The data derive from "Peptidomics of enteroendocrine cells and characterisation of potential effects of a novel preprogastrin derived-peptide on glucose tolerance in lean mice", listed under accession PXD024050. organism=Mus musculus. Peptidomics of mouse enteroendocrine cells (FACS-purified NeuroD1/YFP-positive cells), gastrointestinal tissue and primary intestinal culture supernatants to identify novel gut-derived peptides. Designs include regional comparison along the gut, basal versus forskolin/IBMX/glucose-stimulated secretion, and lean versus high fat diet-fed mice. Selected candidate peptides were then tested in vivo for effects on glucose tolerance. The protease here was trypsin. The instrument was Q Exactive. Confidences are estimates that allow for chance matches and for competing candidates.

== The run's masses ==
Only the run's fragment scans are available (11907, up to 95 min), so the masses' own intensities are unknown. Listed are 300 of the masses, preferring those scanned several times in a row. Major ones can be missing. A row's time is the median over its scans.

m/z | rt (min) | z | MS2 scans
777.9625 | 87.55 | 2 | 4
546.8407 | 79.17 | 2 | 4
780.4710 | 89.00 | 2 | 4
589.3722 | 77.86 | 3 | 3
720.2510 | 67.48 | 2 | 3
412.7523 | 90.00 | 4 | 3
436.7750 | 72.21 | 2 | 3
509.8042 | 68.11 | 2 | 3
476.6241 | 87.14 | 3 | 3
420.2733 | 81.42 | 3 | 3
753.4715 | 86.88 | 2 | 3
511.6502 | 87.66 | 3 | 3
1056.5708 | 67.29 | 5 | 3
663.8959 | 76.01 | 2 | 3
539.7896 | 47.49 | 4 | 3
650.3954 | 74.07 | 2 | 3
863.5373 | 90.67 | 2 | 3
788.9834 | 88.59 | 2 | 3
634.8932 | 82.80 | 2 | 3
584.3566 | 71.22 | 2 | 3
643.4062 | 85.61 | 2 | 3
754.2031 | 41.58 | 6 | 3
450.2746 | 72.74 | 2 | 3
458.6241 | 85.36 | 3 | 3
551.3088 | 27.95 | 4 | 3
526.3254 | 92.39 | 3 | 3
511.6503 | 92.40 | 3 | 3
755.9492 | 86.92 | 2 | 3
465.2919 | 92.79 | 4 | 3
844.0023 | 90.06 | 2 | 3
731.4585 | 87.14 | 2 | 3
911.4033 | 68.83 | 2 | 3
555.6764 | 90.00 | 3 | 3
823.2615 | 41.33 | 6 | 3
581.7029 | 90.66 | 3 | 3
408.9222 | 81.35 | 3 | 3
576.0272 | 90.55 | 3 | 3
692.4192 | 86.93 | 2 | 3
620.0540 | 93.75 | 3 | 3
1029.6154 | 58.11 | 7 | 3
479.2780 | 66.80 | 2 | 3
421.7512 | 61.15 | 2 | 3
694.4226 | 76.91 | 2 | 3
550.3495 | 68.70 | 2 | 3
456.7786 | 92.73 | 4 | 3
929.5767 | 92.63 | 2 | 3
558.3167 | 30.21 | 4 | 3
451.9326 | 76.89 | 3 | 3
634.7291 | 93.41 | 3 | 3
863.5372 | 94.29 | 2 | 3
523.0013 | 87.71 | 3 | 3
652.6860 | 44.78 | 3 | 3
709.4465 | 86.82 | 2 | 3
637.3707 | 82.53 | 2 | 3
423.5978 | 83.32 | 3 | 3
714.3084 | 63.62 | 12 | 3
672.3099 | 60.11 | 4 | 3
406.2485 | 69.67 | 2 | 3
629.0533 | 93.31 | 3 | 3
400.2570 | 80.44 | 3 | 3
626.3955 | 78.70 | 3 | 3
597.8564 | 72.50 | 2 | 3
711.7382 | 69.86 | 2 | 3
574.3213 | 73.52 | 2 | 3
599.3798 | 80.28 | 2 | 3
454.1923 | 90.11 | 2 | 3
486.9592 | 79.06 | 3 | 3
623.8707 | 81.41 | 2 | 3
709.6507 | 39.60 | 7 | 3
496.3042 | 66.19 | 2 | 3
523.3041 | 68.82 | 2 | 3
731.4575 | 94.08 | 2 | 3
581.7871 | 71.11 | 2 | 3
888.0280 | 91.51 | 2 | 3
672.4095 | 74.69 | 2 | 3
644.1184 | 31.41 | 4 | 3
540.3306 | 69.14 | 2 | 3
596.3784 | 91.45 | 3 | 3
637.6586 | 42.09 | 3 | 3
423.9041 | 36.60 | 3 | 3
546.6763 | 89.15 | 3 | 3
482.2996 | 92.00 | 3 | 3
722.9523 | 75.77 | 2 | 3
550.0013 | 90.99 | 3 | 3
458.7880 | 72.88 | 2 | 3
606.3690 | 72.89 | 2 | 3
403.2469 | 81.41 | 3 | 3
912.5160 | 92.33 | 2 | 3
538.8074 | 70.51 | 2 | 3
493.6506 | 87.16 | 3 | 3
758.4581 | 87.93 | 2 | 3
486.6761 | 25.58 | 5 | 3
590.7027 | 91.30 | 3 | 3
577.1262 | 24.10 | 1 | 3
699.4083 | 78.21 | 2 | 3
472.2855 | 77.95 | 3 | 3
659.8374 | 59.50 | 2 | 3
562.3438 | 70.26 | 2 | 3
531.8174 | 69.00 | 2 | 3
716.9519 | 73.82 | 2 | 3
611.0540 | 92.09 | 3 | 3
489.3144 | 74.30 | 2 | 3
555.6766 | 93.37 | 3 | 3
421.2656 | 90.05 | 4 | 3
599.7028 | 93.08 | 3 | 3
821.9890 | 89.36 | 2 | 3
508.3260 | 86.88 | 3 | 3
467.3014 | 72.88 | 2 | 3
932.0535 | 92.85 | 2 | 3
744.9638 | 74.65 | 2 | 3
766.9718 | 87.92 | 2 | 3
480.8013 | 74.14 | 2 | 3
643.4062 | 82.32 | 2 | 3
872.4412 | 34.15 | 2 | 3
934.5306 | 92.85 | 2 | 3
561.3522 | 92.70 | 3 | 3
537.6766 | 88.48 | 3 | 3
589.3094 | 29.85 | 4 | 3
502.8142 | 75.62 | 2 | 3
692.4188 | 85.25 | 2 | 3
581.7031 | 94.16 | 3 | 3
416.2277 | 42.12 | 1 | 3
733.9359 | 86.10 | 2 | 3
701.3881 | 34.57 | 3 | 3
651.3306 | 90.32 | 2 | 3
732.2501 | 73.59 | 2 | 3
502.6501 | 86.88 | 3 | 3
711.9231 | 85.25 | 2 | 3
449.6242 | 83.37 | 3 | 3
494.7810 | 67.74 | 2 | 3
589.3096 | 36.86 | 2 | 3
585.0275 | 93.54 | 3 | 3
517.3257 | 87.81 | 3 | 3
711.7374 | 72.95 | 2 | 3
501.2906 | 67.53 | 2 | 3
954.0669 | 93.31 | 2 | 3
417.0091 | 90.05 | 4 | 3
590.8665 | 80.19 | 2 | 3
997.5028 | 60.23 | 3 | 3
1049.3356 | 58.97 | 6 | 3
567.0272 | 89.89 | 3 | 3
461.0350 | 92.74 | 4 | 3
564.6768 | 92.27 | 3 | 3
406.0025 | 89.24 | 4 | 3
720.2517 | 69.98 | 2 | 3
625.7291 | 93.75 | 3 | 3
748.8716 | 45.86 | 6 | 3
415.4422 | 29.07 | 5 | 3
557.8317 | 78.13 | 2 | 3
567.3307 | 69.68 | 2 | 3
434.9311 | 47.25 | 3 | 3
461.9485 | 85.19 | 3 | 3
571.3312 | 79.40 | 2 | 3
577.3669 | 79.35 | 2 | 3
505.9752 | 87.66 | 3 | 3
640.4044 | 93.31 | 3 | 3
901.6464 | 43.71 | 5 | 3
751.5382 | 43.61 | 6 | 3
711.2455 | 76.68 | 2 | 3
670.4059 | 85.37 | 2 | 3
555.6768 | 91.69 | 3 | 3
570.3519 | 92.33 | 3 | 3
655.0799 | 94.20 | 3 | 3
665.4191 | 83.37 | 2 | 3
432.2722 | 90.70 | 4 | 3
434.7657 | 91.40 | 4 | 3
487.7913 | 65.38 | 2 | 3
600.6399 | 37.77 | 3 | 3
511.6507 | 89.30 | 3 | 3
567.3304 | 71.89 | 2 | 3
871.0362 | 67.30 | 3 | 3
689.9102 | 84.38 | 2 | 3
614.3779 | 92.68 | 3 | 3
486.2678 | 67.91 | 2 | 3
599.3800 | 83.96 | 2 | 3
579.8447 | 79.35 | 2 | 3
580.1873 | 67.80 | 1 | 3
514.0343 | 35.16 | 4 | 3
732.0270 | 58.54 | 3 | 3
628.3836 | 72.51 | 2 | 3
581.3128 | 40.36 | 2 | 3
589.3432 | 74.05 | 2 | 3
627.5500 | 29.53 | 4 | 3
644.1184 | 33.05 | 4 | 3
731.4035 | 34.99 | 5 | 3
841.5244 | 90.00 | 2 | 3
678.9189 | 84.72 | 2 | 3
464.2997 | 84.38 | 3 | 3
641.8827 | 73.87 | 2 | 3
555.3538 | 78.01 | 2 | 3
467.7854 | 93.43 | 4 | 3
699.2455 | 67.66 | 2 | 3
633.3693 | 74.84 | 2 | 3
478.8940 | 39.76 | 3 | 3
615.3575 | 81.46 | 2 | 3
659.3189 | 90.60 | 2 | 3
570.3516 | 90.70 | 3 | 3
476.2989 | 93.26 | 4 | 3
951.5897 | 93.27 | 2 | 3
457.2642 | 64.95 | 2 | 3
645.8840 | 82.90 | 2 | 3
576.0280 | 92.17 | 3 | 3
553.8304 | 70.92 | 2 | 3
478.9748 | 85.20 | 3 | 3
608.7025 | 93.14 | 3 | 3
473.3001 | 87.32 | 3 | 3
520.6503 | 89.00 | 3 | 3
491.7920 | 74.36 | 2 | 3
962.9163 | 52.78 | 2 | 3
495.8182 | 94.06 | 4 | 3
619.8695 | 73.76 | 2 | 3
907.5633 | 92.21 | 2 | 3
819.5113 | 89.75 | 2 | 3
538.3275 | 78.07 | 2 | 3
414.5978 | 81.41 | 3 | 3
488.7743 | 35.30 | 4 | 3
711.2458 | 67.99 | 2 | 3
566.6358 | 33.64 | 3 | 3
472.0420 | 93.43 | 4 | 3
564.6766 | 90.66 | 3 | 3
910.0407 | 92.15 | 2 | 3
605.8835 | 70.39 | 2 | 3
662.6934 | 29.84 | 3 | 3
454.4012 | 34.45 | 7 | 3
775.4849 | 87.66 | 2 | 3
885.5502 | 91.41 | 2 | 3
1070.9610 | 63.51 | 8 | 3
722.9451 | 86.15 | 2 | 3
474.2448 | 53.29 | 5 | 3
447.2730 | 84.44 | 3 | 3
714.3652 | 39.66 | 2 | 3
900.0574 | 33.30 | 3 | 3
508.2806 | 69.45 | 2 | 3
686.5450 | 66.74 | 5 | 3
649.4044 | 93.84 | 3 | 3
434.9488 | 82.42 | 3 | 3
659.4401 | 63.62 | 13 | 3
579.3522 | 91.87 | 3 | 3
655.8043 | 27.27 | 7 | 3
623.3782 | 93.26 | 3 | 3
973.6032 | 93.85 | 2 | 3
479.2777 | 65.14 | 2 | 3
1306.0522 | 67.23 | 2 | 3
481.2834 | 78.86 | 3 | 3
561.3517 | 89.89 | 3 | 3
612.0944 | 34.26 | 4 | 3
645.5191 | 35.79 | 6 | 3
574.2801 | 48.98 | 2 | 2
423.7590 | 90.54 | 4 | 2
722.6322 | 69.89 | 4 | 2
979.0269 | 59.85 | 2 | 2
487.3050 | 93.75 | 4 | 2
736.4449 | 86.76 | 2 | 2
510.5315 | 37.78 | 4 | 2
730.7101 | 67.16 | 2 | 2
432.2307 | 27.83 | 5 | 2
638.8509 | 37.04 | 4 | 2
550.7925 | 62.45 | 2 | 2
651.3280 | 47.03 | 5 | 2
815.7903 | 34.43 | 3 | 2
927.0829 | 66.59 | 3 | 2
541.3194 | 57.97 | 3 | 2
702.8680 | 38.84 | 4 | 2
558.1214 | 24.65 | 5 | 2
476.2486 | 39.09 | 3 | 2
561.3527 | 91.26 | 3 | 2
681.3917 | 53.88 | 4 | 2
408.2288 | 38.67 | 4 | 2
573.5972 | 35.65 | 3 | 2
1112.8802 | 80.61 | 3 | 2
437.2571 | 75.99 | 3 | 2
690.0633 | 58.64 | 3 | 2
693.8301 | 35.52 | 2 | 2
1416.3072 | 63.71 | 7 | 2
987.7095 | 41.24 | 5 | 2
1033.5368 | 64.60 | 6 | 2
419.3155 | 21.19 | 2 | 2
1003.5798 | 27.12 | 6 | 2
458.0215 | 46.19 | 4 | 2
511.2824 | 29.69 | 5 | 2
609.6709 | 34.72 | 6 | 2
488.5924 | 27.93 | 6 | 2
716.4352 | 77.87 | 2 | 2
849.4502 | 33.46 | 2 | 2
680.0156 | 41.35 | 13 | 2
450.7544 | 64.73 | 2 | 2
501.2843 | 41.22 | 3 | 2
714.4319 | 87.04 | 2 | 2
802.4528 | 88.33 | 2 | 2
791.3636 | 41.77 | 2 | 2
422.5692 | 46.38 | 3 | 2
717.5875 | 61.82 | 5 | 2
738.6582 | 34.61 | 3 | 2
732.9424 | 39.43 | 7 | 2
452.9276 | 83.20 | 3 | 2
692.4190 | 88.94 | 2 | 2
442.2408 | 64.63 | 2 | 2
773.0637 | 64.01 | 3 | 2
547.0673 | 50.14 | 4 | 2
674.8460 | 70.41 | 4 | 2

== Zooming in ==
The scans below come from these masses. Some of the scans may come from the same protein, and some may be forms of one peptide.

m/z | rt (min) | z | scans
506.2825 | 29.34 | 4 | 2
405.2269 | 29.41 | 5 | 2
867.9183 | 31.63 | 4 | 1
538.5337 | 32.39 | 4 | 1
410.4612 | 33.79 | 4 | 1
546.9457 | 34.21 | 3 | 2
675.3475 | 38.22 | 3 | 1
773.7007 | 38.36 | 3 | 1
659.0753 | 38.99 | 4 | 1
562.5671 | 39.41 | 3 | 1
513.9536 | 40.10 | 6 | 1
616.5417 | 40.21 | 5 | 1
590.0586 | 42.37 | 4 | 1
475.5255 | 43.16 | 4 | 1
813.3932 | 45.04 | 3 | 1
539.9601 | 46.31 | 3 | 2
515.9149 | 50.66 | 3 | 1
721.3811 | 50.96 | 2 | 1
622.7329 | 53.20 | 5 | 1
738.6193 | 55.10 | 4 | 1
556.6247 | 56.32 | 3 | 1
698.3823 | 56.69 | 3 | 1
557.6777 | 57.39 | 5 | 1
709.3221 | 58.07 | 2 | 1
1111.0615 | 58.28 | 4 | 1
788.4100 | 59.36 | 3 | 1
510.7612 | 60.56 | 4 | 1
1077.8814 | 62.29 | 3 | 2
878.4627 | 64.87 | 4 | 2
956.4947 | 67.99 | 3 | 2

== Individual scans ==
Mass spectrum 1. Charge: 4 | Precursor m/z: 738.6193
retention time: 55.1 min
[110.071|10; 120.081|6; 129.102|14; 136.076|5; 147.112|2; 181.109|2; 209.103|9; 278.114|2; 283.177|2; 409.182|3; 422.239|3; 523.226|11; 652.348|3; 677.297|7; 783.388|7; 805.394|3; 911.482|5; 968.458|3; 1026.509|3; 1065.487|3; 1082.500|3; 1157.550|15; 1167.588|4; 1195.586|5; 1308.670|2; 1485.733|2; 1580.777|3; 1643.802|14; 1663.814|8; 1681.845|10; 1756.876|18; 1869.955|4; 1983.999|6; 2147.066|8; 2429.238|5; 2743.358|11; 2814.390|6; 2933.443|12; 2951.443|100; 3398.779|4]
Leading candidate: HAAENPGKYNILGTNTIMDKMMVAGFK [99%]
From: Heterogeneous nuclear ribonucleoprotein U (Hnrnpu, Q8VEK3)
Identified fragments: H immonium = 110.071, F immonium = 120.081, y1-H2O = 129.102, Y immonium = 136.076, y1 = 147.112, a2 = 181.109, b2 = 209.103, int(YN) = 278.114, int(PGK) = 283.177, b4 = 409.182, y4 = 422.239, b5 = 523.226, y6 = 652.348, b7 = 677.297, y7 = 783.388, b8 = 805.394, y8 = 911.482, b9 = 968.458, y9 = 1026.509, b10 = 1082.500, y10 = 1157.550, a11 = 1167.588, b11 = 1195.586, b12 = 1308.670, y13 = 1485.733, b15 = 1580.777, y15 = 1643.802, b16-H2O = 1663.814, y16 = 1756.876, y17 = 1869.955, y18 = 1983.999, y19 = 2147.066, y22 = 2429.238, y25 = 2743.358, y26 = 2814.390, precursor = 2951.443

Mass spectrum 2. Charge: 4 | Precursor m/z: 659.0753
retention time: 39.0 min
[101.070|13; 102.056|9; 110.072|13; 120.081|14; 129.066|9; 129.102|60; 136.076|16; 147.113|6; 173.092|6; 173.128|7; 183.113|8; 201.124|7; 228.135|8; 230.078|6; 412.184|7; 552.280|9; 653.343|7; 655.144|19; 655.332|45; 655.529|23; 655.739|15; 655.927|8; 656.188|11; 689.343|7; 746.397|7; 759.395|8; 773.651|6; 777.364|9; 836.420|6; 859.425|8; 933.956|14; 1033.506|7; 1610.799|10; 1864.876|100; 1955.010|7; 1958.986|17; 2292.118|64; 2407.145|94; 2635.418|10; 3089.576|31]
Leading candidate: KDKMDWLDSLTGSAQNPLIDEEK [45%]; alternatively QAGVVAEEYC(cam)NTLNRPDERQRK [10%]
From: Centrosome-associated protein 350 (Cep350, E9Q309), if the peptide is right
Identified fragments for the first candidate: Q immonium = 101.070, E immonium = 102.056, y1-H2O = 129.102, y1 = 147.113, y6 = 746.397

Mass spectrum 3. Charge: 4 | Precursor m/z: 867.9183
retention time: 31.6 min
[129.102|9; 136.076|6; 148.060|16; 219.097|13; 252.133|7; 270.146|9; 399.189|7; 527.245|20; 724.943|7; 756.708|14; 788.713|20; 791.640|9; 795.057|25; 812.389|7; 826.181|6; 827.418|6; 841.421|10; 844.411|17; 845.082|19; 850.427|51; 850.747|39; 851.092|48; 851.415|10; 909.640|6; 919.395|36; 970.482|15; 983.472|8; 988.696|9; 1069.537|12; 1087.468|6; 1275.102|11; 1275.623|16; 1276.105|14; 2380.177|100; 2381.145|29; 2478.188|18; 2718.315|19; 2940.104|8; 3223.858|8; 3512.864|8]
Leading candidate: SRPLNAVSQDGKETKAGEAPTENPAPATEQSSAE selected as M+1 [55%]
From: Y-box-binding protein 3 (Ybx3, Q9JKB3), if the peptide is right
Identified fragments: y1 = 148.060, y2 = 219.097, int(PATEQ) = 527.245, b25^3+ = 850.427, y9 = 919.395, b19^2+ = 970.482, b21^2+ = 1069.537, y11 = 1087.468, b25^2+ = 1275.102, b23 = 2381.145, b24 = 2478.188

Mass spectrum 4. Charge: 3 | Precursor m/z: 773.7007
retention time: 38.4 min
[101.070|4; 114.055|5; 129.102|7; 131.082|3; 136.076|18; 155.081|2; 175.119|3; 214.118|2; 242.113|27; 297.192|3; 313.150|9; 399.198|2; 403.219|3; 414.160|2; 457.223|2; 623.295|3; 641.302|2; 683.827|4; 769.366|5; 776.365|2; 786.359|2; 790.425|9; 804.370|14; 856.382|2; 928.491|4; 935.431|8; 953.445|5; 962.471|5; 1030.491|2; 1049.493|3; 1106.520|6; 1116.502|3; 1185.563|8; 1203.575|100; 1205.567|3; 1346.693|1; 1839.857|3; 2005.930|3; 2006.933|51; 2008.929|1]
Leading candidate: (ac)-AQAPAKC(cam)PSYPGSGDGEMGKLR [99%]
From: GDP-mannose 4,6 dehydratase (Gmds, Q8K0C9)
Identified fragments: Q immonium = 101.070, b1 = 114.055, Y immonium = 136.076, int(PG) = 155.081, y1 = 175.119, a2 = 214.118, b2 = 242.113, int(PAK) = 297.192, b3 = 313.150, int(PGSGD) = 414.160, int(PAKC(cam)) = 457.223, int(PAKC(cam)PS) = 641.302, y13^2+ = 683.827, b7 = 769.366, y7 = 790.425, b9-H2O = 935.431, b9 = 953.445, y9 = 962.471, y20-H2O^2+ = 1030.491, y10 = 1049.493, y11 = 1106.520, b10 = 1116.502, y12-H2O = 1185.563, y12 = 1203.575, y19 = 2006.933

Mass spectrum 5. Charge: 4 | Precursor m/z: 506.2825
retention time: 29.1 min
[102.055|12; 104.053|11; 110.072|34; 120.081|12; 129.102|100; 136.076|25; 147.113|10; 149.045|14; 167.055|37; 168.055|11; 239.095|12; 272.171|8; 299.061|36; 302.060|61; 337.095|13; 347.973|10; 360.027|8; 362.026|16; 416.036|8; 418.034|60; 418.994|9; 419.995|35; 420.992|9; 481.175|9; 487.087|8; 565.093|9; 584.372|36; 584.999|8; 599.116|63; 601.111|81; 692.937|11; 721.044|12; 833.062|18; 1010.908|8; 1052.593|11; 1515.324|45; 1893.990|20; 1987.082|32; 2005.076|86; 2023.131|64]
Leading candidate: KAEVEGKDLPEHAVLKMK [60%]
From: Heterogeneous nuclear ribonucleoprotein U (Hnrnpu, Q8VEK3), if the peptide is right
Identified fragments: E immonium = 102.055, M immonium = 104.053, H immonium = 110.072, y1-H2O = 129.102, y1 = 147.113, y9 = 1052.593, y17 = 1893.990

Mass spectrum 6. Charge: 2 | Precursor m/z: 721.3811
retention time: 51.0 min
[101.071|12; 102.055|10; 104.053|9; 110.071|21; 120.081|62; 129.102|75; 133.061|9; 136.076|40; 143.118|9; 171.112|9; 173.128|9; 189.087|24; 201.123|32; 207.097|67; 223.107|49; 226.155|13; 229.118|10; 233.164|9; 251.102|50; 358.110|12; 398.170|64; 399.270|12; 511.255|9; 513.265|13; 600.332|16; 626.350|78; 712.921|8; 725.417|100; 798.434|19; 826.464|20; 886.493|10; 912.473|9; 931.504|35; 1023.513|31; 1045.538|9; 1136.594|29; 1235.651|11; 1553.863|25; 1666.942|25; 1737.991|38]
Leading candidate: SYFIPKGTELVTS [99%]
From: Cytochrome P450 2C55 (Cyp2c55, Q9D816)
Identified fragments: E immonium = 102.055, F immonium = 120.081, Y immonium = 136.076, int(VT-CO) = 173.128, y2-H2O = 189.087, int(VT) = 201.123, y2 = 207.097, a2 = 223.107, int(PK) = 226.155, b2 = 251.102, b3 = 398.170, b4 = 511.255, int(PKGTE) = 513.265, int(PKGTEL) = 626.350, y9 = 931.504, b9 = 1023.513, b10 = 1136.594

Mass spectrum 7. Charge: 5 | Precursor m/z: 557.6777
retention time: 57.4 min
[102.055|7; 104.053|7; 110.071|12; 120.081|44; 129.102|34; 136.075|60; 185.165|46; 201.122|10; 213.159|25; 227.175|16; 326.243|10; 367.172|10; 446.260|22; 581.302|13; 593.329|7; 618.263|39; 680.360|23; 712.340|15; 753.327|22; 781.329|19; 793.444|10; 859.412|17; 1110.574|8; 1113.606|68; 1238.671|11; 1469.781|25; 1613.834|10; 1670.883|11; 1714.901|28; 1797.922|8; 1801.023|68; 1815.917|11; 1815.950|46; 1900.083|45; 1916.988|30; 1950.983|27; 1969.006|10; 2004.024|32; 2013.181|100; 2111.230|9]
Leading candidate: TRDMGGYSTTTDFIKSVIGHLHPHGG [90%]
From: Isocitrate dehydrogenase [NAD] subunit, mitochondrial (Idh3b, Q91VA7)
Identified fragments: M immonium = 104.053, H immonium = 110.071, F immonium = 120.081, Y immonium = 136.075, y4 = 367.172, b6 = 618.263, b7 = 781.329, y11 = 1110.574, y12 = 1238.671, y15 = 1613.834, y16 = 1714.901, y17-H2O = 1797.922, y17 = 1815.950, y18 = 1916.988, y19 = 2004.024

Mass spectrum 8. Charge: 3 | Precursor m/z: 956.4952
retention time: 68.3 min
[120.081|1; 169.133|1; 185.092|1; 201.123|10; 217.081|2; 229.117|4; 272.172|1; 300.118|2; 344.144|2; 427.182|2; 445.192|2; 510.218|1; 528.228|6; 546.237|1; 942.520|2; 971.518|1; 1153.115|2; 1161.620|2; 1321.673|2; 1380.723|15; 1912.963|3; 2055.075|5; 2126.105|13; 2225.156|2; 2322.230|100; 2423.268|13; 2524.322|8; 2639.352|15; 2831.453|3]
Leading candidate: DIDTTPVANTFGRVPPSYQLYFIPR [90%]
From: Cytochrome P450 2C55 (Cyp2c55, Q9D816)
Identified fragments: F immonium = 120.081, int(PS) = 185.092, a2 = 201.123, int(DT) = 217.081, b2 = 229.117, y2 = 272.172, b3 = 344.144, b4-H2O = 427.182, b4 = 445.192, b5-H2O = 528.228, b5 = 546.237, y20-NH3^2+ = 1153.115, y20^2+ = 1161.620, y11 = 1380.723, y17 = 2055.075, y18 = 2126.105, y19 = 2225.156, y20 = 2322.230, y21 = 2423.268, y22 = 2524.322, y23 = 2639.352

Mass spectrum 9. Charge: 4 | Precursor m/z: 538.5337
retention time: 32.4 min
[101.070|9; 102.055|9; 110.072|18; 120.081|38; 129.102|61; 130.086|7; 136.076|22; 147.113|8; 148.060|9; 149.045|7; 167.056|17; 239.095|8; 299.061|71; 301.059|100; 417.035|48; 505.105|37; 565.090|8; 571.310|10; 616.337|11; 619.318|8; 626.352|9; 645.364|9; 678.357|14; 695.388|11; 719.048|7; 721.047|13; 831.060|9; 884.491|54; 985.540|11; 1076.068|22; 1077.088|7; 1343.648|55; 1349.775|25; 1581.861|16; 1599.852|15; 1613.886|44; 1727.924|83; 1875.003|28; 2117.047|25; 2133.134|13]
Leading candidate: NPDRVLIGGDETPEGQKAVR [60%]
From: UDP-glucose 6-dehydrogenase (Ugdh, O70475), if the peptide is right
Identified fragments: Q immonium = 101.070, E immonium = 102.055, b6-NH3 = 678.357, b6 = 695.388, y8 = 884.491, y9 = 985.540, precursor^2+ = 1076.068, y13 = 1343.648

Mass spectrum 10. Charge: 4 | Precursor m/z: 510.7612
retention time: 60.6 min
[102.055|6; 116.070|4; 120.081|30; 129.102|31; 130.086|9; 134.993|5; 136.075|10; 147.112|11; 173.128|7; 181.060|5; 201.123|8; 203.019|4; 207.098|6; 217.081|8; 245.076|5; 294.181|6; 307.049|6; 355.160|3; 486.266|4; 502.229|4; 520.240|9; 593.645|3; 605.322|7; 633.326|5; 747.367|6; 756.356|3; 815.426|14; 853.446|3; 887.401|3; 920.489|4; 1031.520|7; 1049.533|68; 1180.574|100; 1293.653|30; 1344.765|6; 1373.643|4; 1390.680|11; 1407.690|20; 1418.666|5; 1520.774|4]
Leading candidate: DEKFLNLMERLNENFK [99%]
From: Cytochrome P450 2C55 (Cyp2c55, Q9D816)
Identified fragments: E immonium = 102.055, F immonium = 120.081, y1-H2O = 129.102, y1-NH3 = 130.086, y1 = 147.112, a2 = 217.081, b2 = 245.076, y2 = 294.181, b3-H2O = 355.160, b4-H2O = 502.229, b4 = 520.240, a5 = 605.322, b5 = 633.326, b6 = 747.367, y7 = 920.489, y8-H2O = 1031.520, y8 = 1049.533, y9 = 1180.574, y10 = 1293.653, y11-NH3 = 1390.680, y11 = 1407.690, y12 = 1520.774

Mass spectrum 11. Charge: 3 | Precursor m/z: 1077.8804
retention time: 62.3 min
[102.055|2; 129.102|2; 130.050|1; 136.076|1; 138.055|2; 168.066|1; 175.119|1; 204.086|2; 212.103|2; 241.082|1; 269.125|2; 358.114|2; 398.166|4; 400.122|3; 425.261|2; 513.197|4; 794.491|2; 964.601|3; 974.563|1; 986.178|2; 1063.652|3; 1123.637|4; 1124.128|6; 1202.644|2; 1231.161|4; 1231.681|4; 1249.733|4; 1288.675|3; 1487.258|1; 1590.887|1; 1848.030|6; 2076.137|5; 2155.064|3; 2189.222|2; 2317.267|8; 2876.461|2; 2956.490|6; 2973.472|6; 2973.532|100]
Leading candidate: (ac)-SEPGGGEDGSAGLEVSAVQNVADVAVLQKHLR [99%]
From: Cytoplasmic dynein 1 heavy chain 1 (Dync1h1, Q9JHU4)
Identified fragments: a1 = 102.055, b1 = 130.050, y1 = 175.119, int(PGG) = 212.103, b2-H2O = 241.082, int(PGGG) = 269.125, int(PGGGE) = 398.166, y3 = 425.261, y6 = 794.491, y8 = 964.601, y9 = 1063.652, y21^2+ = 1123.637, y23^2+ = 1202.644, y24^2+ = 1231.161, y11 = 1249.733, y25^2+ = 1288.675, y30^2+ = 1487.258, y14 = 1590.887, y17 = 1848.030, y19 = 2076.137, y20 = 2189.222, y22 = 2317.267, y29 = 2876.461, y30-NH3 = 2956.490, y30 = 2973.532

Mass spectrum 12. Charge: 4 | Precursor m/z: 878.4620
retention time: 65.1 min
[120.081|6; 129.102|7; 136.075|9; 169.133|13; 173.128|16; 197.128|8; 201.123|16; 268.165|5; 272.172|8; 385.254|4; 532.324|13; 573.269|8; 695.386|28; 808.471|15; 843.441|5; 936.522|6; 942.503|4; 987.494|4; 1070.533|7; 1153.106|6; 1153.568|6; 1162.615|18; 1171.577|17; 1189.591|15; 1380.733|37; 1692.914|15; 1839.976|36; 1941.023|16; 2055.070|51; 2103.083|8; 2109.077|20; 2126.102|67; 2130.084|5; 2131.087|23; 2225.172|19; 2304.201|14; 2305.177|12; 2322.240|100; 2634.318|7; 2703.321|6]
Relative to scan 8, the neutral mass is about 643.36 Da heavier. Recurring here: scan 8's y2, y11, y17, y18, y19 and y20. Moved by the same mass: scan 8's b3 to 987.494 (b9 here), b5 to 1189.591 (b11 here).
Leading candidate: SLVDTKDIDTTPVANTFGRVPPSYQLYFIPR [99%]
From: Cytochrome P450 2C55 (Cyp2c55, Q9D816)
Identified fragments: F immonium = 120.081, Y immonium = 136.075, int(PV-CO) = 169.133, a2 = 173.128, int(PV) = 197.128, b2 = 201.123, int(PVA) = 268.165, y2 = 272.172, y3 = 385.254, y4 = 532.324, y5 = 695.386, y6 = 808.471, y7 = 936.522, b9 = 987.494, b10-H2O = 1070.533, y20-NH3^2+ = 1153.106, b11-H2O = 1171.577, b11 = 1189.591, y11 = 1380.733, y14 = 1692.914, y15 = 1839.976, y16 = 1941.023, y17 = 2055.070, y18-NH3 = 2109.077, y18 = 2126.102, b20 = 2131.087, y19 = 2225.172, y20-H2O = 2304.201, y20-NH3 = 2305.177, y20 = 2322.240, b25 = 2703.321

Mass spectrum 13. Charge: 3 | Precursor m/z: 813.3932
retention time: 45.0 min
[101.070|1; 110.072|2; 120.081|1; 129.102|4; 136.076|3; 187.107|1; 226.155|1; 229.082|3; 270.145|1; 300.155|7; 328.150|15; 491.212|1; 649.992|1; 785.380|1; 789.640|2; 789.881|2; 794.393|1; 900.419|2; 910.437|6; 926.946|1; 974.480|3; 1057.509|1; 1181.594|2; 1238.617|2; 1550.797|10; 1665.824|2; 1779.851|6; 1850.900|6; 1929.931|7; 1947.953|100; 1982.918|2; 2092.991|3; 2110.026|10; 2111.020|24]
Leading candidate: (ac)-ADVYPANDSTASQDVANRFARK [90%]
From: Protein kinase C alpha type (Prkca, P20444)
Identified fragments: Q immonium = 101.070, F immonium = 120.081, y1-H2O = 129.102, Y immonium = 136.076, b2 = 229.082, a3 = 300.155, b3 = 328.150, b4 = 491.212, y18^2+ = 974.480, y14 = 1550.797, y15 = 1665.824, y16 = 1779.851, y17 = 1850.900, y18-H2O = 1929.931, y18 = 1947.953, y19-H2O = 2092.991, y19 = 2111.020

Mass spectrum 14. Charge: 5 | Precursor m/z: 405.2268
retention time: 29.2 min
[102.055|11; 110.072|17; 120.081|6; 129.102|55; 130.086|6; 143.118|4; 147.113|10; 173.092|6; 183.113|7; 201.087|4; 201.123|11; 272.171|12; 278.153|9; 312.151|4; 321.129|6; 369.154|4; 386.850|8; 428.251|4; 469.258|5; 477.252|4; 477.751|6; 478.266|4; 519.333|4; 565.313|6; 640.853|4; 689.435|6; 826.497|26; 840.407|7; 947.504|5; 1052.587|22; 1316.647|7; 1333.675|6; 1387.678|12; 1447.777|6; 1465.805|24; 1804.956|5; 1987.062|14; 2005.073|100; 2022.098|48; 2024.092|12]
Leading candidate: KAEVEGKDLPEHAVLKMK [99%]
From: Heterogeneous nuclear ribonucleoprotein U (Hnrnpu, Q8VEK3)
Identified fragments: E immonium = 102.055, H immonium = 110.072, y1-H2O = 129.102, y1-NH3 = 130.086, y1 = 147.113, b2-NH3 = 183.113, y2 = 278.153, b3-NH3 = 312.151, b4 = 428.251, b9-NH3^2+ = 477.252, y8^2+ = 478.266, y4 = 519.333, y15^3+ = 565.313, y11^2+ = 640.853, y6 = 689.435, y7 = 826.497, b8-NH3 = 840.407, y17^2+ = 947.504, y9 = 1052.587, b12-NH3 = 1316.647, b12 = 1333.675, b13-NH3 = 1387.678, y13 = 1465.805, y16-H2O = 1804.956, precursor = 2022.098

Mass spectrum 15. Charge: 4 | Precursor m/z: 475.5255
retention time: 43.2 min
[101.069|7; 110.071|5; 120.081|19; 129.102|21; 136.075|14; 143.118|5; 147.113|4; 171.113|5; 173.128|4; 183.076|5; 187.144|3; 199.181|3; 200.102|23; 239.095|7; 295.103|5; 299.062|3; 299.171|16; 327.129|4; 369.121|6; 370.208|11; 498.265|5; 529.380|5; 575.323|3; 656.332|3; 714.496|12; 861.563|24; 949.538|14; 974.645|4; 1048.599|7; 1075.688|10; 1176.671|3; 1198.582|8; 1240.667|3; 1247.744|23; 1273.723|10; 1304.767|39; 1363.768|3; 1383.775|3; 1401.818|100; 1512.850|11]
Leading candidate: AQVAQPGGDTIFGKIIRK [99%]
From: Adenosine 5'-monophosphoramidase HINT1 (Hint1, P70349)
Identified fragments: Q immonium = 101.069, F immonium = 120.081, y1-H2O = 129.102, int(VA-CO) = 143.118, y1 = 147.113, int(VA) = 171.113, b2-NH3 = 183.076, b2 = 200.102, b3 = 299.171, int(PGGD) = 327.129, b4 = 370.208, b5 = 498.265, y4 = 529.380, y6 = 714.496, y7 = 861.563, y8 = 974.645, y9 = 1075.688, y11 = 1247.744, y12 = 1304.767, y13 = 1401.818, y14-NH3 = 1512.850

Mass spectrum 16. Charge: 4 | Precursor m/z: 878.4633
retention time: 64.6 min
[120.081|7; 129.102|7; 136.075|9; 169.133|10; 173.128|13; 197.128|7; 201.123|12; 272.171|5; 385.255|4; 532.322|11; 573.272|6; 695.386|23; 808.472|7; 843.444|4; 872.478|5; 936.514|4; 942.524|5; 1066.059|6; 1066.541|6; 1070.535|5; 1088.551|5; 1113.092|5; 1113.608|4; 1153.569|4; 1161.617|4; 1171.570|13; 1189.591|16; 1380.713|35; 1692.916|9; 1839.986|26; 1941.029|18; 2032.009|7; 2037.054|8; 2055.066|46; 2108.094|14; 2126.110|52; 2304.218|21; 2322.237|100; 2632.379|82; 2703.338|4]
The same precursor as scan 12. The peaks in common include that scan's y6, y11, y14, y15, y16, y17, y18 and y20.
Leading candidate: SLVDTKDIDTTPVANTFGRVPPSYQLYFIPR [99%]
From: Cytochrome P450 2C55 (Cyp2c55, Q9D816)
Identified fragments: F immonium = 120.081, Y immonium = 136.075, int(PV-CO) = 169.133, a2 = 173.128, int(PV) = 197.128, b2 = 201.123, y2 = 272.171, y3 = 385.255, y4 = 532.322, y5 = 695.386, y6 = 808.472, b8 = 872.478, b20^2+ = 1066.059, b10-H2O = 1070.535, b10 = 1088.551, y19^2+ = 1113.092, y20^2+ = 1161.617, b11-H2O = 1171.570, b11 = 1189.591, y11 = 1380.713, y14 = 1692.916, y15 = 1839.986, y16 = 1941.029, b19 = 2032.009, y17-H2O = 2037.054, y17 = 2055.066, y18-H2O = 2108.094, y18 = 2126.110, y20-H2O = 2304.218, y20 = 2322.237, b25 = 2703.338

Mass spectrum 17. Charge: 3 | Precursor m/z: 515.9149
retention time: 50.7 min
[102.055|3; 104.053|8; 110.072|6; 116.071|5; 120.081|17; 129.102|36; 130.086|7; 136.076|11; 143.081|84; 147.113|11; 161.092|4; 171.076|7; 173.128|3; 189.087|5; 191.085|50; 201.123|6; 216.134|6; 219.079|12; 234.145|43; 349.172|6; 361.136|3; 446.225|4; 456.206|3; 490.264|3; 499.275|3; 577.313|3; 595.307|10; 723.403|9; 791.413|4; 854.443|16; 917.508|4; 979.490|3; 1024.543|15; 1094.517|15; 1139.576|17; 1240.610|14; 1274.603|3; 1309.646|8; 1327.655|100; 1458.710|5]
Leading candidate: SMSTDGLMKFVDSK [99%]
From: Citrate synthase, mitochondrial (Cs, Q9CZU6)
Identified fragments: M immonium = 104.053, F immonium = 120.081, y1-H2O = 129.102, y1-NH3 = 130.086, y1 = 147.113, int(ST-CO) = 161.092, int(ST-H2O) = 171.076, int(ST) = 189.087, a2 = 191.085, y2-H2O = 216.134, b2 = 219.079, y2 = 234.145, y3 = 349.172, int(STDG) = 361.136, int(KFVD) = 490.264, y5 = 595.307, y6 = 723.403, y7 = 854.443, y9 = 1024.543, y10 = 1139.576, y12-H2O = 1309.646, y12 = 1327.655

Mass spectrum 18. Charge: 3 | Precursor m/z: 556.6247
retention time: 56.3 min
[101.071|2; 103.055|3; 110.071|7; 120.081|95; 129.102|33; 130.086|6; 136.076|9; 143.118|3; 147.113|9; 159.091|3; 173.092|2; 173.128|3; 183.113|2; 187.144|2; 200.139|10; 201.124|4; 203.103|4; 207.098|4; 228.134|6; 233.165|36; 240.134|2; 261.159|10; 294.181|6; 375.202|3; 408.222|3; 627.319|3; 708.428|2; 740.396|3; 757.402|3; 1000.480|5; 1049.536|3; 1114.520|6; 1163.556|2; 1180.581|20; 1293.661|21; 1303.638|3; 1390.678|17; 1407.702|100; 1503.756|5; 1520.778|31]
Relative to scan 10, the neutral mass is about 372.16 Da lighter. Recurring here: that scan's y1, y2, y8, y9, y10, y11 and y12. Shifted by that mass: that scan's b5 to 261.159 (b2 here), b6 to 375.202 (b3 here).
Leading candidate: FLNLMERLNENFK [99%]
From: Cytochrome P450 2C55 (Cyp2c55, Q9D816)
Identified fragments: F immonium = 120.081, y1-H2O = 129.102, y1-NH3 = 130.086, y1 = 147.113, int(LN-CO) = 200.139, int(LN) = 228.134, a2 = 233.165, b2 = 261.159, y2 = 294.181, b3 = 375.202, y3 = 408.222, y8 = 1049.536, y9-NH3 = 1163.556, y9 = 1180.581, y10 = 1293.661, y11-NH3 = 1390.678, y11 = 1407.702, y12 = 1520.778

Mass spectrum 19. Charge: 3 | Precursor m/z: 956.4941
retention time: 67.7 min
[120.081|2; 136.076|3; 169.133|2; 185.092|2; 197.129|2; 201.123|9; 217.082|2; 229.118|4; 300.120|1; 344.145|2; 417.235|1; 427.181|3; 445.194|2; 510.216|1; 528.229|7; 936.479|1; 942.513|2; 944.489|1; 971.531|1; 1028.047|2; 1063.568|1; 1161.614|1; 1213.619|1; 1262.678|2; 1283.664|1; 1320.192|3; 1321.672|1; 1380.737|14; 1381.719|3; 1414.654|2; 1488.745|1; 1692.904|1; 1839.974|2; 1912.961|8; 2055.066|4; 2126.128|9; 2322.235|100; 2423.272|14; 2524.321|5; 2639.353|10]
The same precursor as scan 8. Recurring here: scan 8's y11, y17, y18, y20, y20^2+, y21, y22 and y23.
Leading candidate: DIDTTPVANTFGRVPPSYQLYFIPR [90%]
From: Cytochrome P450 2C55 (Cyp2c55, Q9D816)
Identified fragments: F immonium = 120.081, Y immonium = 136.076, int(PV-CO) = 169.133, int(PS) = 185.092, int(PV) = 197.129, a2 = 201.123, int(DT) = 217.082, b2 = 229.118, b3 = 344.145, b4-H2O = 427.181, b4 = 445.194, b5-H2O = 528.229, y17^2+ = 1028.047, y18^2+ = 1063.568, y20^2+ = 1161.614, y22^2+ = 1262.678, y10 = 1283.664, y23^2+ = 1320.192, y11 = 1380.737, y14 = 1692.904, y15 = 1839.974, y17 = 2055.066, y18 = 2126.128, y20 = 2322.235, y21 = 2423.272, y22 = 2524.321, y23 = 2639.353

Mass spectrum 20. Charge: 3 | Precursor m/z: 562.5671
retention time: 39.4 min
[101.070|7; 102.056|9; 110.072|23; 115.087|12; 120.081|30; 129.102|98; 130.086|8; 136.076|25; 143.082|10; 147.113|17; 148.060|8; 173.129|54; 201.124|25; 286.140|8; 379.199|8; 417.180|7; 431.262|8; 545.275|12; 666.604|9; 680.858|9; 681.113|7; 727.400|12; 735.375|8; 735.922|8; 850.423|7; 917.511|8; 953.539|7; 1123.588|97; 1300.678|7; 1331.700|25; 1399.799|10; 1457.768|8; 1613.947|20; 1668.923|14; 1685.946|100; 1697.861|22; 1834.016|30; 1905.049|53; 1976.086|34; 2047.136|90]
Leading candidate: no confident match

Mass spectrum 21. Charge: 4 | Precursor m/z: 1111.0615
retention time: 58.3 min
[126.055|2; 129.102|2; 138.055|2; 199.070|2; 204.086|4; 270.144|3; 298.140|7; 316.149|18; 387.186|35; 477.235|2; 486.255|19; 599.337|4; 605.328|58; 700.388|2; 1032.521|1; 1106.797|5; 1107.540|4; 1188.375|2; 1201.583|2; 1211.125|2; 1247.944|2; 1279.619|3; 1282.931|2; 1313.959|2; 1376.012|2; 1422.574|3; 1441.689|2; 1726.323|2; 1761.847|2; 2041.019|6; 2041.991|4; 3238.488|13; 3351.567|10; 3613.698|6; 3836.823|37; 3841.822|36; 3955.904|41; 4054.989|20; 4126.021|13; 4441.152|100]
Leading candidate: (ac)-SSVAVLTQESFAEHRSGLVPQQIKVATLNSEEENDPPTYK [60%]
From: Vigilin (Hdlbp, Q8VDJ3), if the peptide is right
Identified fragments: y1-H2O = 129.102, b2-H2O = 199.070, b3-H2O = 298.140, b3 = 316.149, b4 = 387.186, b5 = 486.255, b6 = 599.337, y5 = 605.328, b7 = 700.388, precursor-NH3^4+ = 1106.797, y33^3+ = 1247.944, b35^3+ = 1279.619, y37^3+ = 1376.012, y12 = 1422.574, b19 = 2041.019, y32 = 3613.698, b35 = 3836.823, y35 = 3955.904, y36 = 4054.989, y37 = 4126.021

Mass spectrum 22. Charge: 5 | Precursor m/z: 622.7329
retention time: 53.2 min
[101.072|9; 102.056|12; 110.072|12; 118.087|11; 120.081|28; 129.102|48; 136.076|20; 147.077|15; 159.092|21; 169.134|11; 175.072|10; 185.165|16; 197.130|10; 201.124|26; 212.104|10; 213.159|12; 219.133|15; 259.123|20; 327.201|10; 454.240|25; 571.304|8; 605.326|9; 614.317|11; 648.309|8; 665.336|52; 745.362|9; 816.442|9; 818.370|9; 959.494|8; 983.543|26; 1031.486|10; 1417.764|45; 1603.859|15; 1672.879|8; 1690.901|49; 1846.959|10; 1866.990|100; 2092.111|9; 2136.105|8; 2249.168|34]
Leading candidate: ARPEPNPVIEGDLKPAKHGTRFFFWTV [60%]
From: NADH dehydrogenase [ubiquinone] 1 alpha subcomplex subunit 8 (Ndufa8, Q9DCJ5), if the peptide is right
Identified fragments: E immonium = 102.056, H immonium = 110.072, y1 = 118.087, F immonium = 120.081, W immonium = 159.092, y2-H2O = 201.124, y2 = 219.133, b4 = 454.240, b6-NH3 = 648.309, b6 = 665.336, b7-NH3 = 745.362, y18 = 2136.105, y19 = 2249.168

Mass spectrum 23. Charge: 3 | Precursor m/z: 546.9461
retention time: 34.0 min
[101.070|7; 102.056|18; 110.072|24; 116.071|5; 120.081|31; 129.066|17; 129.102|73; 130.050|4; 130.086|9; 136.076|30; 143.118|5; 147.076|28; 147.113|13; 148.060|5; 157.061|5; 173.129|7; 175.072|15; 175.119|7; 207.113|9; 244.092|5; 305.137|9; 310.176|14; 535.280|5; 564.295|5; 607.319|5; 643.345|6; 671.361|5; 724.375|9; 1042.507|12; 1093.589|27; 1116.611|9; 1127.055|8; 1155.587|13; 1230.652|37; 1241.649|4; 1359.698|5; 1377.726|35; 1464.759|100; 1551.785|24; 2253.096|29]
Leading candidate: SSSFNTGRIEHLYK [99%]
From: GDP-mannose 4,6 dehydratase (Gmds, Q8K0C9)
Identified fragments: E immonium = 102.056, H immonium = 110.072, F immonium = 120.081, y1-H2O = 129.102, y1-NH3 = 130.086, Y immonium = 136.076, a2 = 147.076, y1 = 147.113, b2-H2O = 157.061, b2 = 175.072, b3-H2O = 244.092, y2 = 310.176, y10-NH3^2+ = 607.319, y12-NH3^2+ = 724.375, y9 = 1116.611, y10 = 1230.652, y11 = 1377.726, y12 = 1464.759, y13 = 1551.785

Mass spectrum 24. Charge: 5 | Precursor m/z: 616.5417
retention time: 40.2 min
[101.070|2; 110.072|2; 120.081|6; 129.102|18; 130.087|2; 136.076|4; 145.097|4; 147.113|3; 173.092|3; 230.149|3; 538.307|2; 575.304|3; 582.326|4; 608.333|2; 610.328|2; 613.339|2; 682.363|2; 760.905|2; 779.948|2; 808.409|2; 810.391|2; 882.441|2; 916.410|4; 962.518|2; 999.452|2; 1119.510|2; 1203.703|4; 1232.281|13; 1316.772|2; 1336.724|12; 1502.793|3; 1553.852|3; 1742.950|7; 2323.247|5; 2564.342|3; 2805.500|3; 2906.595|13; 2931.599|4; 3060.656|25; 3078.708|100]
Leading candidate: TATKIQIPRPDDPSNQIKITGTKEGIEK [90%]
From: Vigilin (Hdlbp, Q8VDJ3)
Identified fragments: Q immonium = 101.070, y1-H2O = 129.102, y1-NH3 = 130.087, a2 = 145.097, y1 = 147.113, b2 = 173.092, y10^2+ = 538.307, y5 = 575.304, b14^2+ = 760.905, y14^2+ = 779.948, y9 = 962.518, y11 = 1203.703, y12 = 1316.772, b12 = 1336.724, b14-H2O = 1502.793, y16 = 1742.950, y21 = 2323.247, y23 = 2564.342, y25 = 2805.500, y26 = 2906.595

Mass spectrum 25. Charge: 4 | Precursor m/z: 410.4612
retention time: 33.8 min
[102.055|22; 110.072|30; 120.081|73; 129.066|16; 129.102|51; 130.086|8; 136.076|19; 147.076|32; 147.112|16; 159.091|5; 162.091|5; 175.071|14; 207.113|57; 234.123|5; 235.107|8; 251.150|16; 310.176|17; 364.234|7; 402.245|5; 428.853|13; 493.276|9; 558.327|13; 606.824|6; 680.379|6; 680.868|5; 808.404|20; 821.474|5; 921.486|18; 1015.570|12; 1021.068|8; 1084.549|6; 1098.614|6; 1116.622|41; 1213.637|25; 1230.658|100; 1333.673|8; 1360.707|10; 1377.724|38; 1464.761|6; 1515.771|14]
The same neutral mass as scan 23, at another charge and at about the same time. Recurring here: scan 23's b2, y1, y2, y9, y10, y11 and y12.
Leading candidate: SSSFNTGRIEHLYK [99%]
From: GDP-mannose 4,6 dehydratase (Gmds, Q8K0C9)
Identified fragments: E immonium = 102.055, H immonium = 110.072, F immonium = 120.081, y1-H2O = 129.102, y1-NH3 = 130.086, Y immonium = 136.076, a2 = 147.076, y1 = 147.112, b2 = 175.071, int(SF-CO) = 207.113, int(SF) = 235.107, int(HL) = 251.150, y2 = 310.176, int(IEHL) = 493.276, y10-H2O^2+ = 606.824, y8 = 1015.570, y9-H2O = 1098.614, y9 = 1116.622, y10-NH3 = 1213.637, y10 = 1230.658, y11-NH3 = 1360.707, y11 = 1377.724, y12 = 1464.761

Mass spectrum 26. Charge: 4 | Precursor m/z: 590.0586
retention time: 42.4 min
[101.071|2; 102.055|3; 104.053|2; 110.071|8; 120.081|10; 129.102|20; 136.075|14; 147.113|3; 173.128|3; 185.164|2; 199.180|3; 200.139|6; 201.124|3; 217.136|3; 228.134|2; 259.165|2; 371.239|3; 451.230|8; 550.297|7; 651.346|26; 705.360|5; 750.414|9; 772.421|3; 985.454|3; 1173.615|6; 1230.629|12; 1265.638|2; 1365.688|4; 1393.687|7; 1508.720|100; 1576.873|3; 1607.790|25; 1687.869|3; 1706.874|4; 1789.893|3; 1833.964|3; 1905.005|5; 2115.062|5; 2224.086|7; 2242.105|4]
Leading candidate: HARERVTPPEGYDVVTVFRE [90%]
From: PDZ and LIM domain protein 1 (Pdlim1, O70400)
Identified fragments: E immonium = 102.055, H immonium = 110.071, F immonium = 120.081, Y immonium = 136.075, int(VT-CO) = 173.128, int(VT) = 201.124, y3 = 451.230, y4 = 550.297, y5 = 651.346, y6 = 750.414, b10 = 1173.615, b11 = 1230.629, b12 = 1393.687, b13 = 1508.720, b14 = 1607.790, b16-H2O = 1789.893

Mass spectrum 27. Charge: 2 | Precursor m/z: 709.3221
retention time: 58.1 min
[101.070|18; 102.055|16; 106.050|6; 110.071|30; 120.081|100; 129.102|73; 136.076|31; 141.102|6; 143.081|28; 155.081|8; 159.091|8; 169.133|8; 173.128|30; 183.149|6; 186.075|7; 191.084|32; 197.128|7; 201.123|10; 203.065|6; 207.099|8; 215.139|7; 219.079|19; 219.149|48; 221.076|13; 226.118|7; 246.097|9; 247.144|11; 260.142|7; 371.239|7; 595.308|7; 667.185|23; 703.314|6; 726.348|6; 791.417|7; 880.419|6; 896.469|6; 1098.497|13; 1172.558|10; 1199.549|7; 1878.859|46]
Relative to scan 17, the neutral mass is about 128.09 Da lighter. The peaks in common include scan 17's b2. Shifted by that mass: scan 17's y2 to 106.050 (y1 here), y3 to 221.076 (y2 here), y6 to 595.308 (y5 here), y7 to 726.348 (y6 here), y12 to 1199.549 (y11 here).
Leading candidate: SMSTDGLMKFVDS [95%]
From: Citrate synthase, mitochondrial (Cs, Q9CZU6)
Identified fragments: y1 = 106.050, F immonium = 120.081, a2 = 191.084, y2-H2O = 203.065, b2 = 219.079, y2 = 221.076, y5 = 595.308, y6 = 726.348, b10 = 1098.497, y11 = 1199.549

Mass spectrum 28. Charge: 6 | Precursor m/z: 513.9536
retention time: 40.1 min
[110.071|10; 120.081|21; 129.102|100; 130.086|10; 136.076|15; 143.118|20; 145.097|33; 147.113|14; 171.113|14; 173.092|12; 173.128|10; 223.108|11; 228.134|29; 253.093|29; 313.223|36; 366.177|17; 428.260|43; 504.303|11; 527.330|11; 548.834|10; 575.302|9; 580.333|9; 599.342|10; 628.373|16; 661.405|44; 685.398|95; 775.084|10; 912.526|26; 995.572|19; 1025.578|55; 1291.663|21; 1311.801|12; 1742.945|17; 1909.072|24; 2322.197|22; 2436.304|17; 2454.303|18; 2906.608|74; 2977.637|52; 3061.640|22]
The same neutral mass as scan 24, at another charge and at about the same time. The peaks in common include scan 24's b2, y1, y5, y16 and y26.
Leading candidate: TATKIQIPRPDDPSNQIKITGTKEGIEK [90%]
From: Vigilin (Hdlbp, Q8VDJ3)
Identified fragments: y1-H2O = 129.102, y1-NH3 = 130.086, a2 = 145.097, y1 = 147.113, b2 = 173.092, y5 = 575.302, y6-H2O = 685.398, y21^3+ = 775.084, y16 = 1742.945, y22 = 2436.304, y26 = 2906.608, y27 = 2977.637

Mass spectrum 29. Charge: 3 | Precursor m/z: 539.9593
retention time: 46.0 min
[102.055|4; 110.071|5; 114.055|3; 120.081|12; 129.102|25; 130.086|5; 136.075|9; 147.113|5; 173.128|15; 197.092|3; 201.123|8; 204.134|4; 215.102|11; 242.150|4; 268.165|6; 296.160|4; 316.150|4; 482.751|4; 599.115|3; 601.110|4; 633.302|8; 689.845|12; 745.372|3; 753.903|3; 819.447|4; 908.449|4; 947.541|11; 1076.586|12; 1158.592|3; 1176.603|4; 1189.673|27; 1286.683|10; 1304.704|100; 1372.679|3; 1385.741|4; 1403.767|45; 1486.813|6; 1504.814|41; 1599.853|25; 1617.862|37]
Leading candidate: (ac)-ATVDLEKLRMSGAGK [99%]
From: ATP-dependent 6-phosphofructokinase, liver type (Pfkl, P12382)
Identified fragments: E immonium = 102.055, b1 = 114.055, y1-H2O = 129.102, y1-NH3 = 130.086, y1 = 147.113, int(TV-CO) = 173.128, b2-H2O = 197.092, int(TV) = 201.123, y2 = 204.134, b2 = 215.102, b3-H2O = 296.160, int(TVD) = 316.150, y8 = 819.447, y9 = 947.541, y10 = 1076.586, y11 = 1189.673, b11 = 1286.683, y12 = 1304.704, y13 = 1403.767, y14-H2O = 1486.813, y14 = 1504.814, precursor = 1617.862

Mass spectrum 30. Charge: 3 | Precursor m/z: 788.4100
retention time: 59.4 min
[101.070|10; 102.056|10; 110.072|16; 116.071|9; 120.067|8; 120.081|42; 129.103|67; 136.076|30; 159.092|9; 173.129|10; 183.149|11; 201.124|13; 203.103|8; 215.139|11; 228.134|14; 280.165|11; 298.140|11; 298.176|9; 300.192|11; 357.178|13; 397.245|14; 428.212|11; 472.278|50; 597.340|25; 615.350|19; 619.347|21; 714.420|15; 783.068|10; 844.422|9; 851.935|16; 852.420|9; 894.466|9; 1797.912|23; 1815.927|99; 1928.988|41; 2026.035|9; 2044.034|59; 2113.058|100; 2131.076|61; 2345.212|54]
Leading candidate: LNEAKPSTIATSMRDSLIDSLT [90%]
From: Eukaryotic translation initiation factor 6 (Eif6, O55135)
Identified fragments: y1-H2O = 102.056, y1 = 120.067, int(SL-CO) = 173.129, int(SL) = 201.124, y2-H2O = 215.139, b2 = 228.134, b3 = 357.178, b4 = 428.212, b16^2+ = 851.935, b17-H2O = 1797.912, b17 = 1815.927, b18 = 1928.988, b19-H2O = 2026.035, b19 = 2044.034, b20-H2O = 2113.058, b20 = 2131.076

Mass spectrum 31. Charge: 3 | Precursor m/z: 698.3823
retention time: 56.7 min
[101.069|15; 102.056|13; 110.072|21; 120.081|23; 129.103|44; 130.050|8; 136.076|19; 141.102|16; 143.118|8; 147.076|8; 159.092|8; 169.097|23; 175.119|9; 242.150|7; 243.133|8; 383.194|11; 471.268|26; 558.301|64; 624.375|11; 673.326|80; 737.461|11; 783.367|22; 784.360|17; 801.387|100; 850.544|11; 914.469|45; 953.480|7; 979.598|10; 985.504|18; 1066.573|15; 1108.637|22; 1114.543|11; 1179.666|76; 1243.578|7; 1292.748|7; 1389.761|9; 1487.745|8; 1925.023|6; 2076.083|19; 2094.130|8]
Leading candidate: PAVDKLLLEEALQDSPQAR [99%]
From: DCC-interacting protein 13-beta (Appl2, Q8K3G9)
Identified fragments: E immonium = 102.056, a2 = 141.102, b2 = 169.097, y1 = 175.119, int(LQ) = 242.150, int(LE) = 243.133, b4 = 383.194, y4 = 471.268, y5 = 558.301, b6 = 624.375, y6 = 673.326, b7 = 737.461, y7-H2O = 783.367, y7-NH3 = 784.360, y7 = 801.387, b8 = 850.544, y8 = 914.469, b9 = 979.598, y9 = 985.504, b10 = 1108.637, y10 = 1114.543, b11 = 1179.666, y11 = 1243.578, b12 = 1292.748, y17 = 1925.023

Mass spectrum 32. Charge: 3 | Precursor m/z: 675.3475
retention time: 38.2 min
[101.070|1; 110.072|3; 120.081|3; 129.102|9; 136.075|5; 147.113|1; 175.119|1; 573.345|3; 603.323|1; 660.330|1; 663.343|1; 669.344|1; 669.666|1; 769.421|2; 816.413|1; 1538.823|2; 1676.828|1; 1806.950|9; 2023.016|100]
Leading candidate: TDIARTEYLSNADERLR selected as M+1 [60%]; alternatively KHSPC(cam)AWEVVRAEIWR [15%]
From: Cytoplasmic dynein 1 heavy chain 1 (Dync1h1, Q9JHU4), if the peptide is right
Identified fragments for the first candidate: Y immonium = 136.075, y1 = 175.119, y4 = 573.345, precursor-NH3^3+ = 669.344, y14-NH3 = 1676.828, y15 = 1806.950, precursor = 2023.016

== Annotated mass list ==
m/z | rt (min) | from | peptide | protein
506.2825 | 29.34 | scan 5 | KAEVEGKDLPEHAVLKMK (uncertain) | Hnrnpu, if the peptide is right
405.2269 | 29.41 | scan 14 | KAEVEGKDLPEHAVLKMK | Hnrnpu
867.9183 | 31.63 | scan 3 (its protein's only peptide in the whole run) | SRPLNAVSQDGKETKAGEAPTENPAPATEQSSAE selected as M+1 (uncertain) | Ybx3, if the peptide is right (rests on one peptide)
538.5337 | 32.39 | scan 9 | NPDRVLIGGDETPEGQKAVR (uncertain) | Ugdh, if the peptide is right
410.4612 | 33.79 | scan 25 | SSSFNTGRIEHLYK | Gmds
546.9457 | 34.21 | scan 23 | SSSFNTGRIEHLYK | Gmds
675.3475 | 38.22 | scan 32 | TDIARTEYLSNADERLR selected as M+1 (uncertain) | Dync1h1, if the peptide is right
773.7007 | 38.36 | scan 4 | (ac)-AQAPAKC(cam)PSYPGSGDGEMGKLR | Gmds
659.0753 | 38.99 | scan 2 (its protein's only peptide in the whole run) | KDKMDWLDSLTGSAQNPLIDEEK (only a guess) | Cep350, if the peptide is right (rests on one peptide)
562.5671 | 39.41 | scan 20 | unknown | -
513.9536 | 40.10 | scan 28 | TATKIQIPRPDDPSNQIKITGTKEGIEK | Hdlbp
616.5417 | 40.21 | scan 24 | TATKIQIPRPDDPSNQIKITGTKEGIEK | Hdlbp
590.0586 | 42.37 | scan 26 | HARERVTPPEGYDVVTVFRE | Pdlim1
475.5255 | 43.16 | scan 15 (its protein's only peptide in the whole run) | AQVAQPGGDTIFGKIIRK | Hint1 (rests on one peptide)
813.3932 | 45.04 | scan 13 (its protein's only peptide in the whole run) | (ac)-ADVYPANDSTASQDVANRFARK | Prkca (rests on one peptide)
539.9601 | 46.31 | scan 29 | (ac)-ATVDLEKLRMSGAGK | Pfkl
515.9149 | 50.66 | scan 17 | SMSTDGLMKFVDSK | Cs
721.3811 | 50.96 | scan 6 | SYFIPKGTELVTS | Cyp2c55
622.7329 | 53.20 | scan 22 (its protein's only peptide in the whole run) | ARPEPNPVIEGDLKPAKHGTRFFFWTV (uncertain) | Ndufa8, if the peptide is right (rests on one peptide)
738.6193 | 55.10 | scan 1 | HAAENPGKYNILGTNTIMDKMMVAGFK | Hnrnpu
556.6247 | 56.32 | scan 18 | FLNLMERLNENFK | Cyp2c55
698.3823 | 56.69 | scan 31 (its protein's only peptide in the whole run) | PAVDKLLLEEALQDSPQAR | Appl2 (rests on one peptide)
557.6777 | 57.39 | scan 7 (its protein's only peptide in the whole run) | TRDMGGYSTTTDFIKSVIGHLHPHGG | Idh3b (rests on one peptide)
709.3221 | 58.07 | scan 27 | SMSTDGLMKFVDS | Cs
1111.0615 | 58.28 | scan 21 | (ac)-SSVAVLTQESFAEHRSGLVPQQIKVATLNSEEENDPPTYK (uncertain) | Hdlbp, if the peptide is right
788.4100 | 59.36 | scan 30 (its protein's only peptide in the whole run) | LNEAKPSTIATSMRDSLIDSLT | Eif6 (rests on one peptide)
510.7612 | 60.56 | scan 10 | DEKFLNLMERLNENFK | Cyp2c55
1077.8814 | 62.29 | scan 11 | (ac)-SEPGGGEDGSAGLEVSAVQNVADVAVLQKHLR | Dync1h1
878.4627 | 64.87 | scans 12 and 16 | SLVDTKDIDTTPVANTFGRVPPSYQLYFIPR | Cyp2c55
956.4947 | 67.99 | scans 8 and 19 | DIDTTPVANTFGRVPPSYQLYFIPR | Cyp2c55

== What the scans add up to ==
- Scans 1 and 14: 2 peptides of Heterogeneous nuclear ribonucleoprotein U (Hnrnpu, Q8VEK3). These scans cover residues 493-519 and 596-613 of its 800 residues. Scan 5 may belong here too.
- Scans 4, 23 and 25: 2 peptides of GDP-mannose 4,6 dehydratase (Gmds, Q8K0C9). These scans cover residues 2-23 and 57-70 of its 372 residues.
- Scans 6, 8, 10, 12, 16, 18 and 19: 5 peptides of Cytochrome P450 2C55 (Cyp2c55, Q9D816). These scans cover residues 191-206, 378-390 and 460-490 of its 490 residues.
- Scans 17 and 27: 2 peptides of Citrate synthase, mitochondrial (Cs, Q9CZU6). These scans cover residues 451-464 of its 464 residues.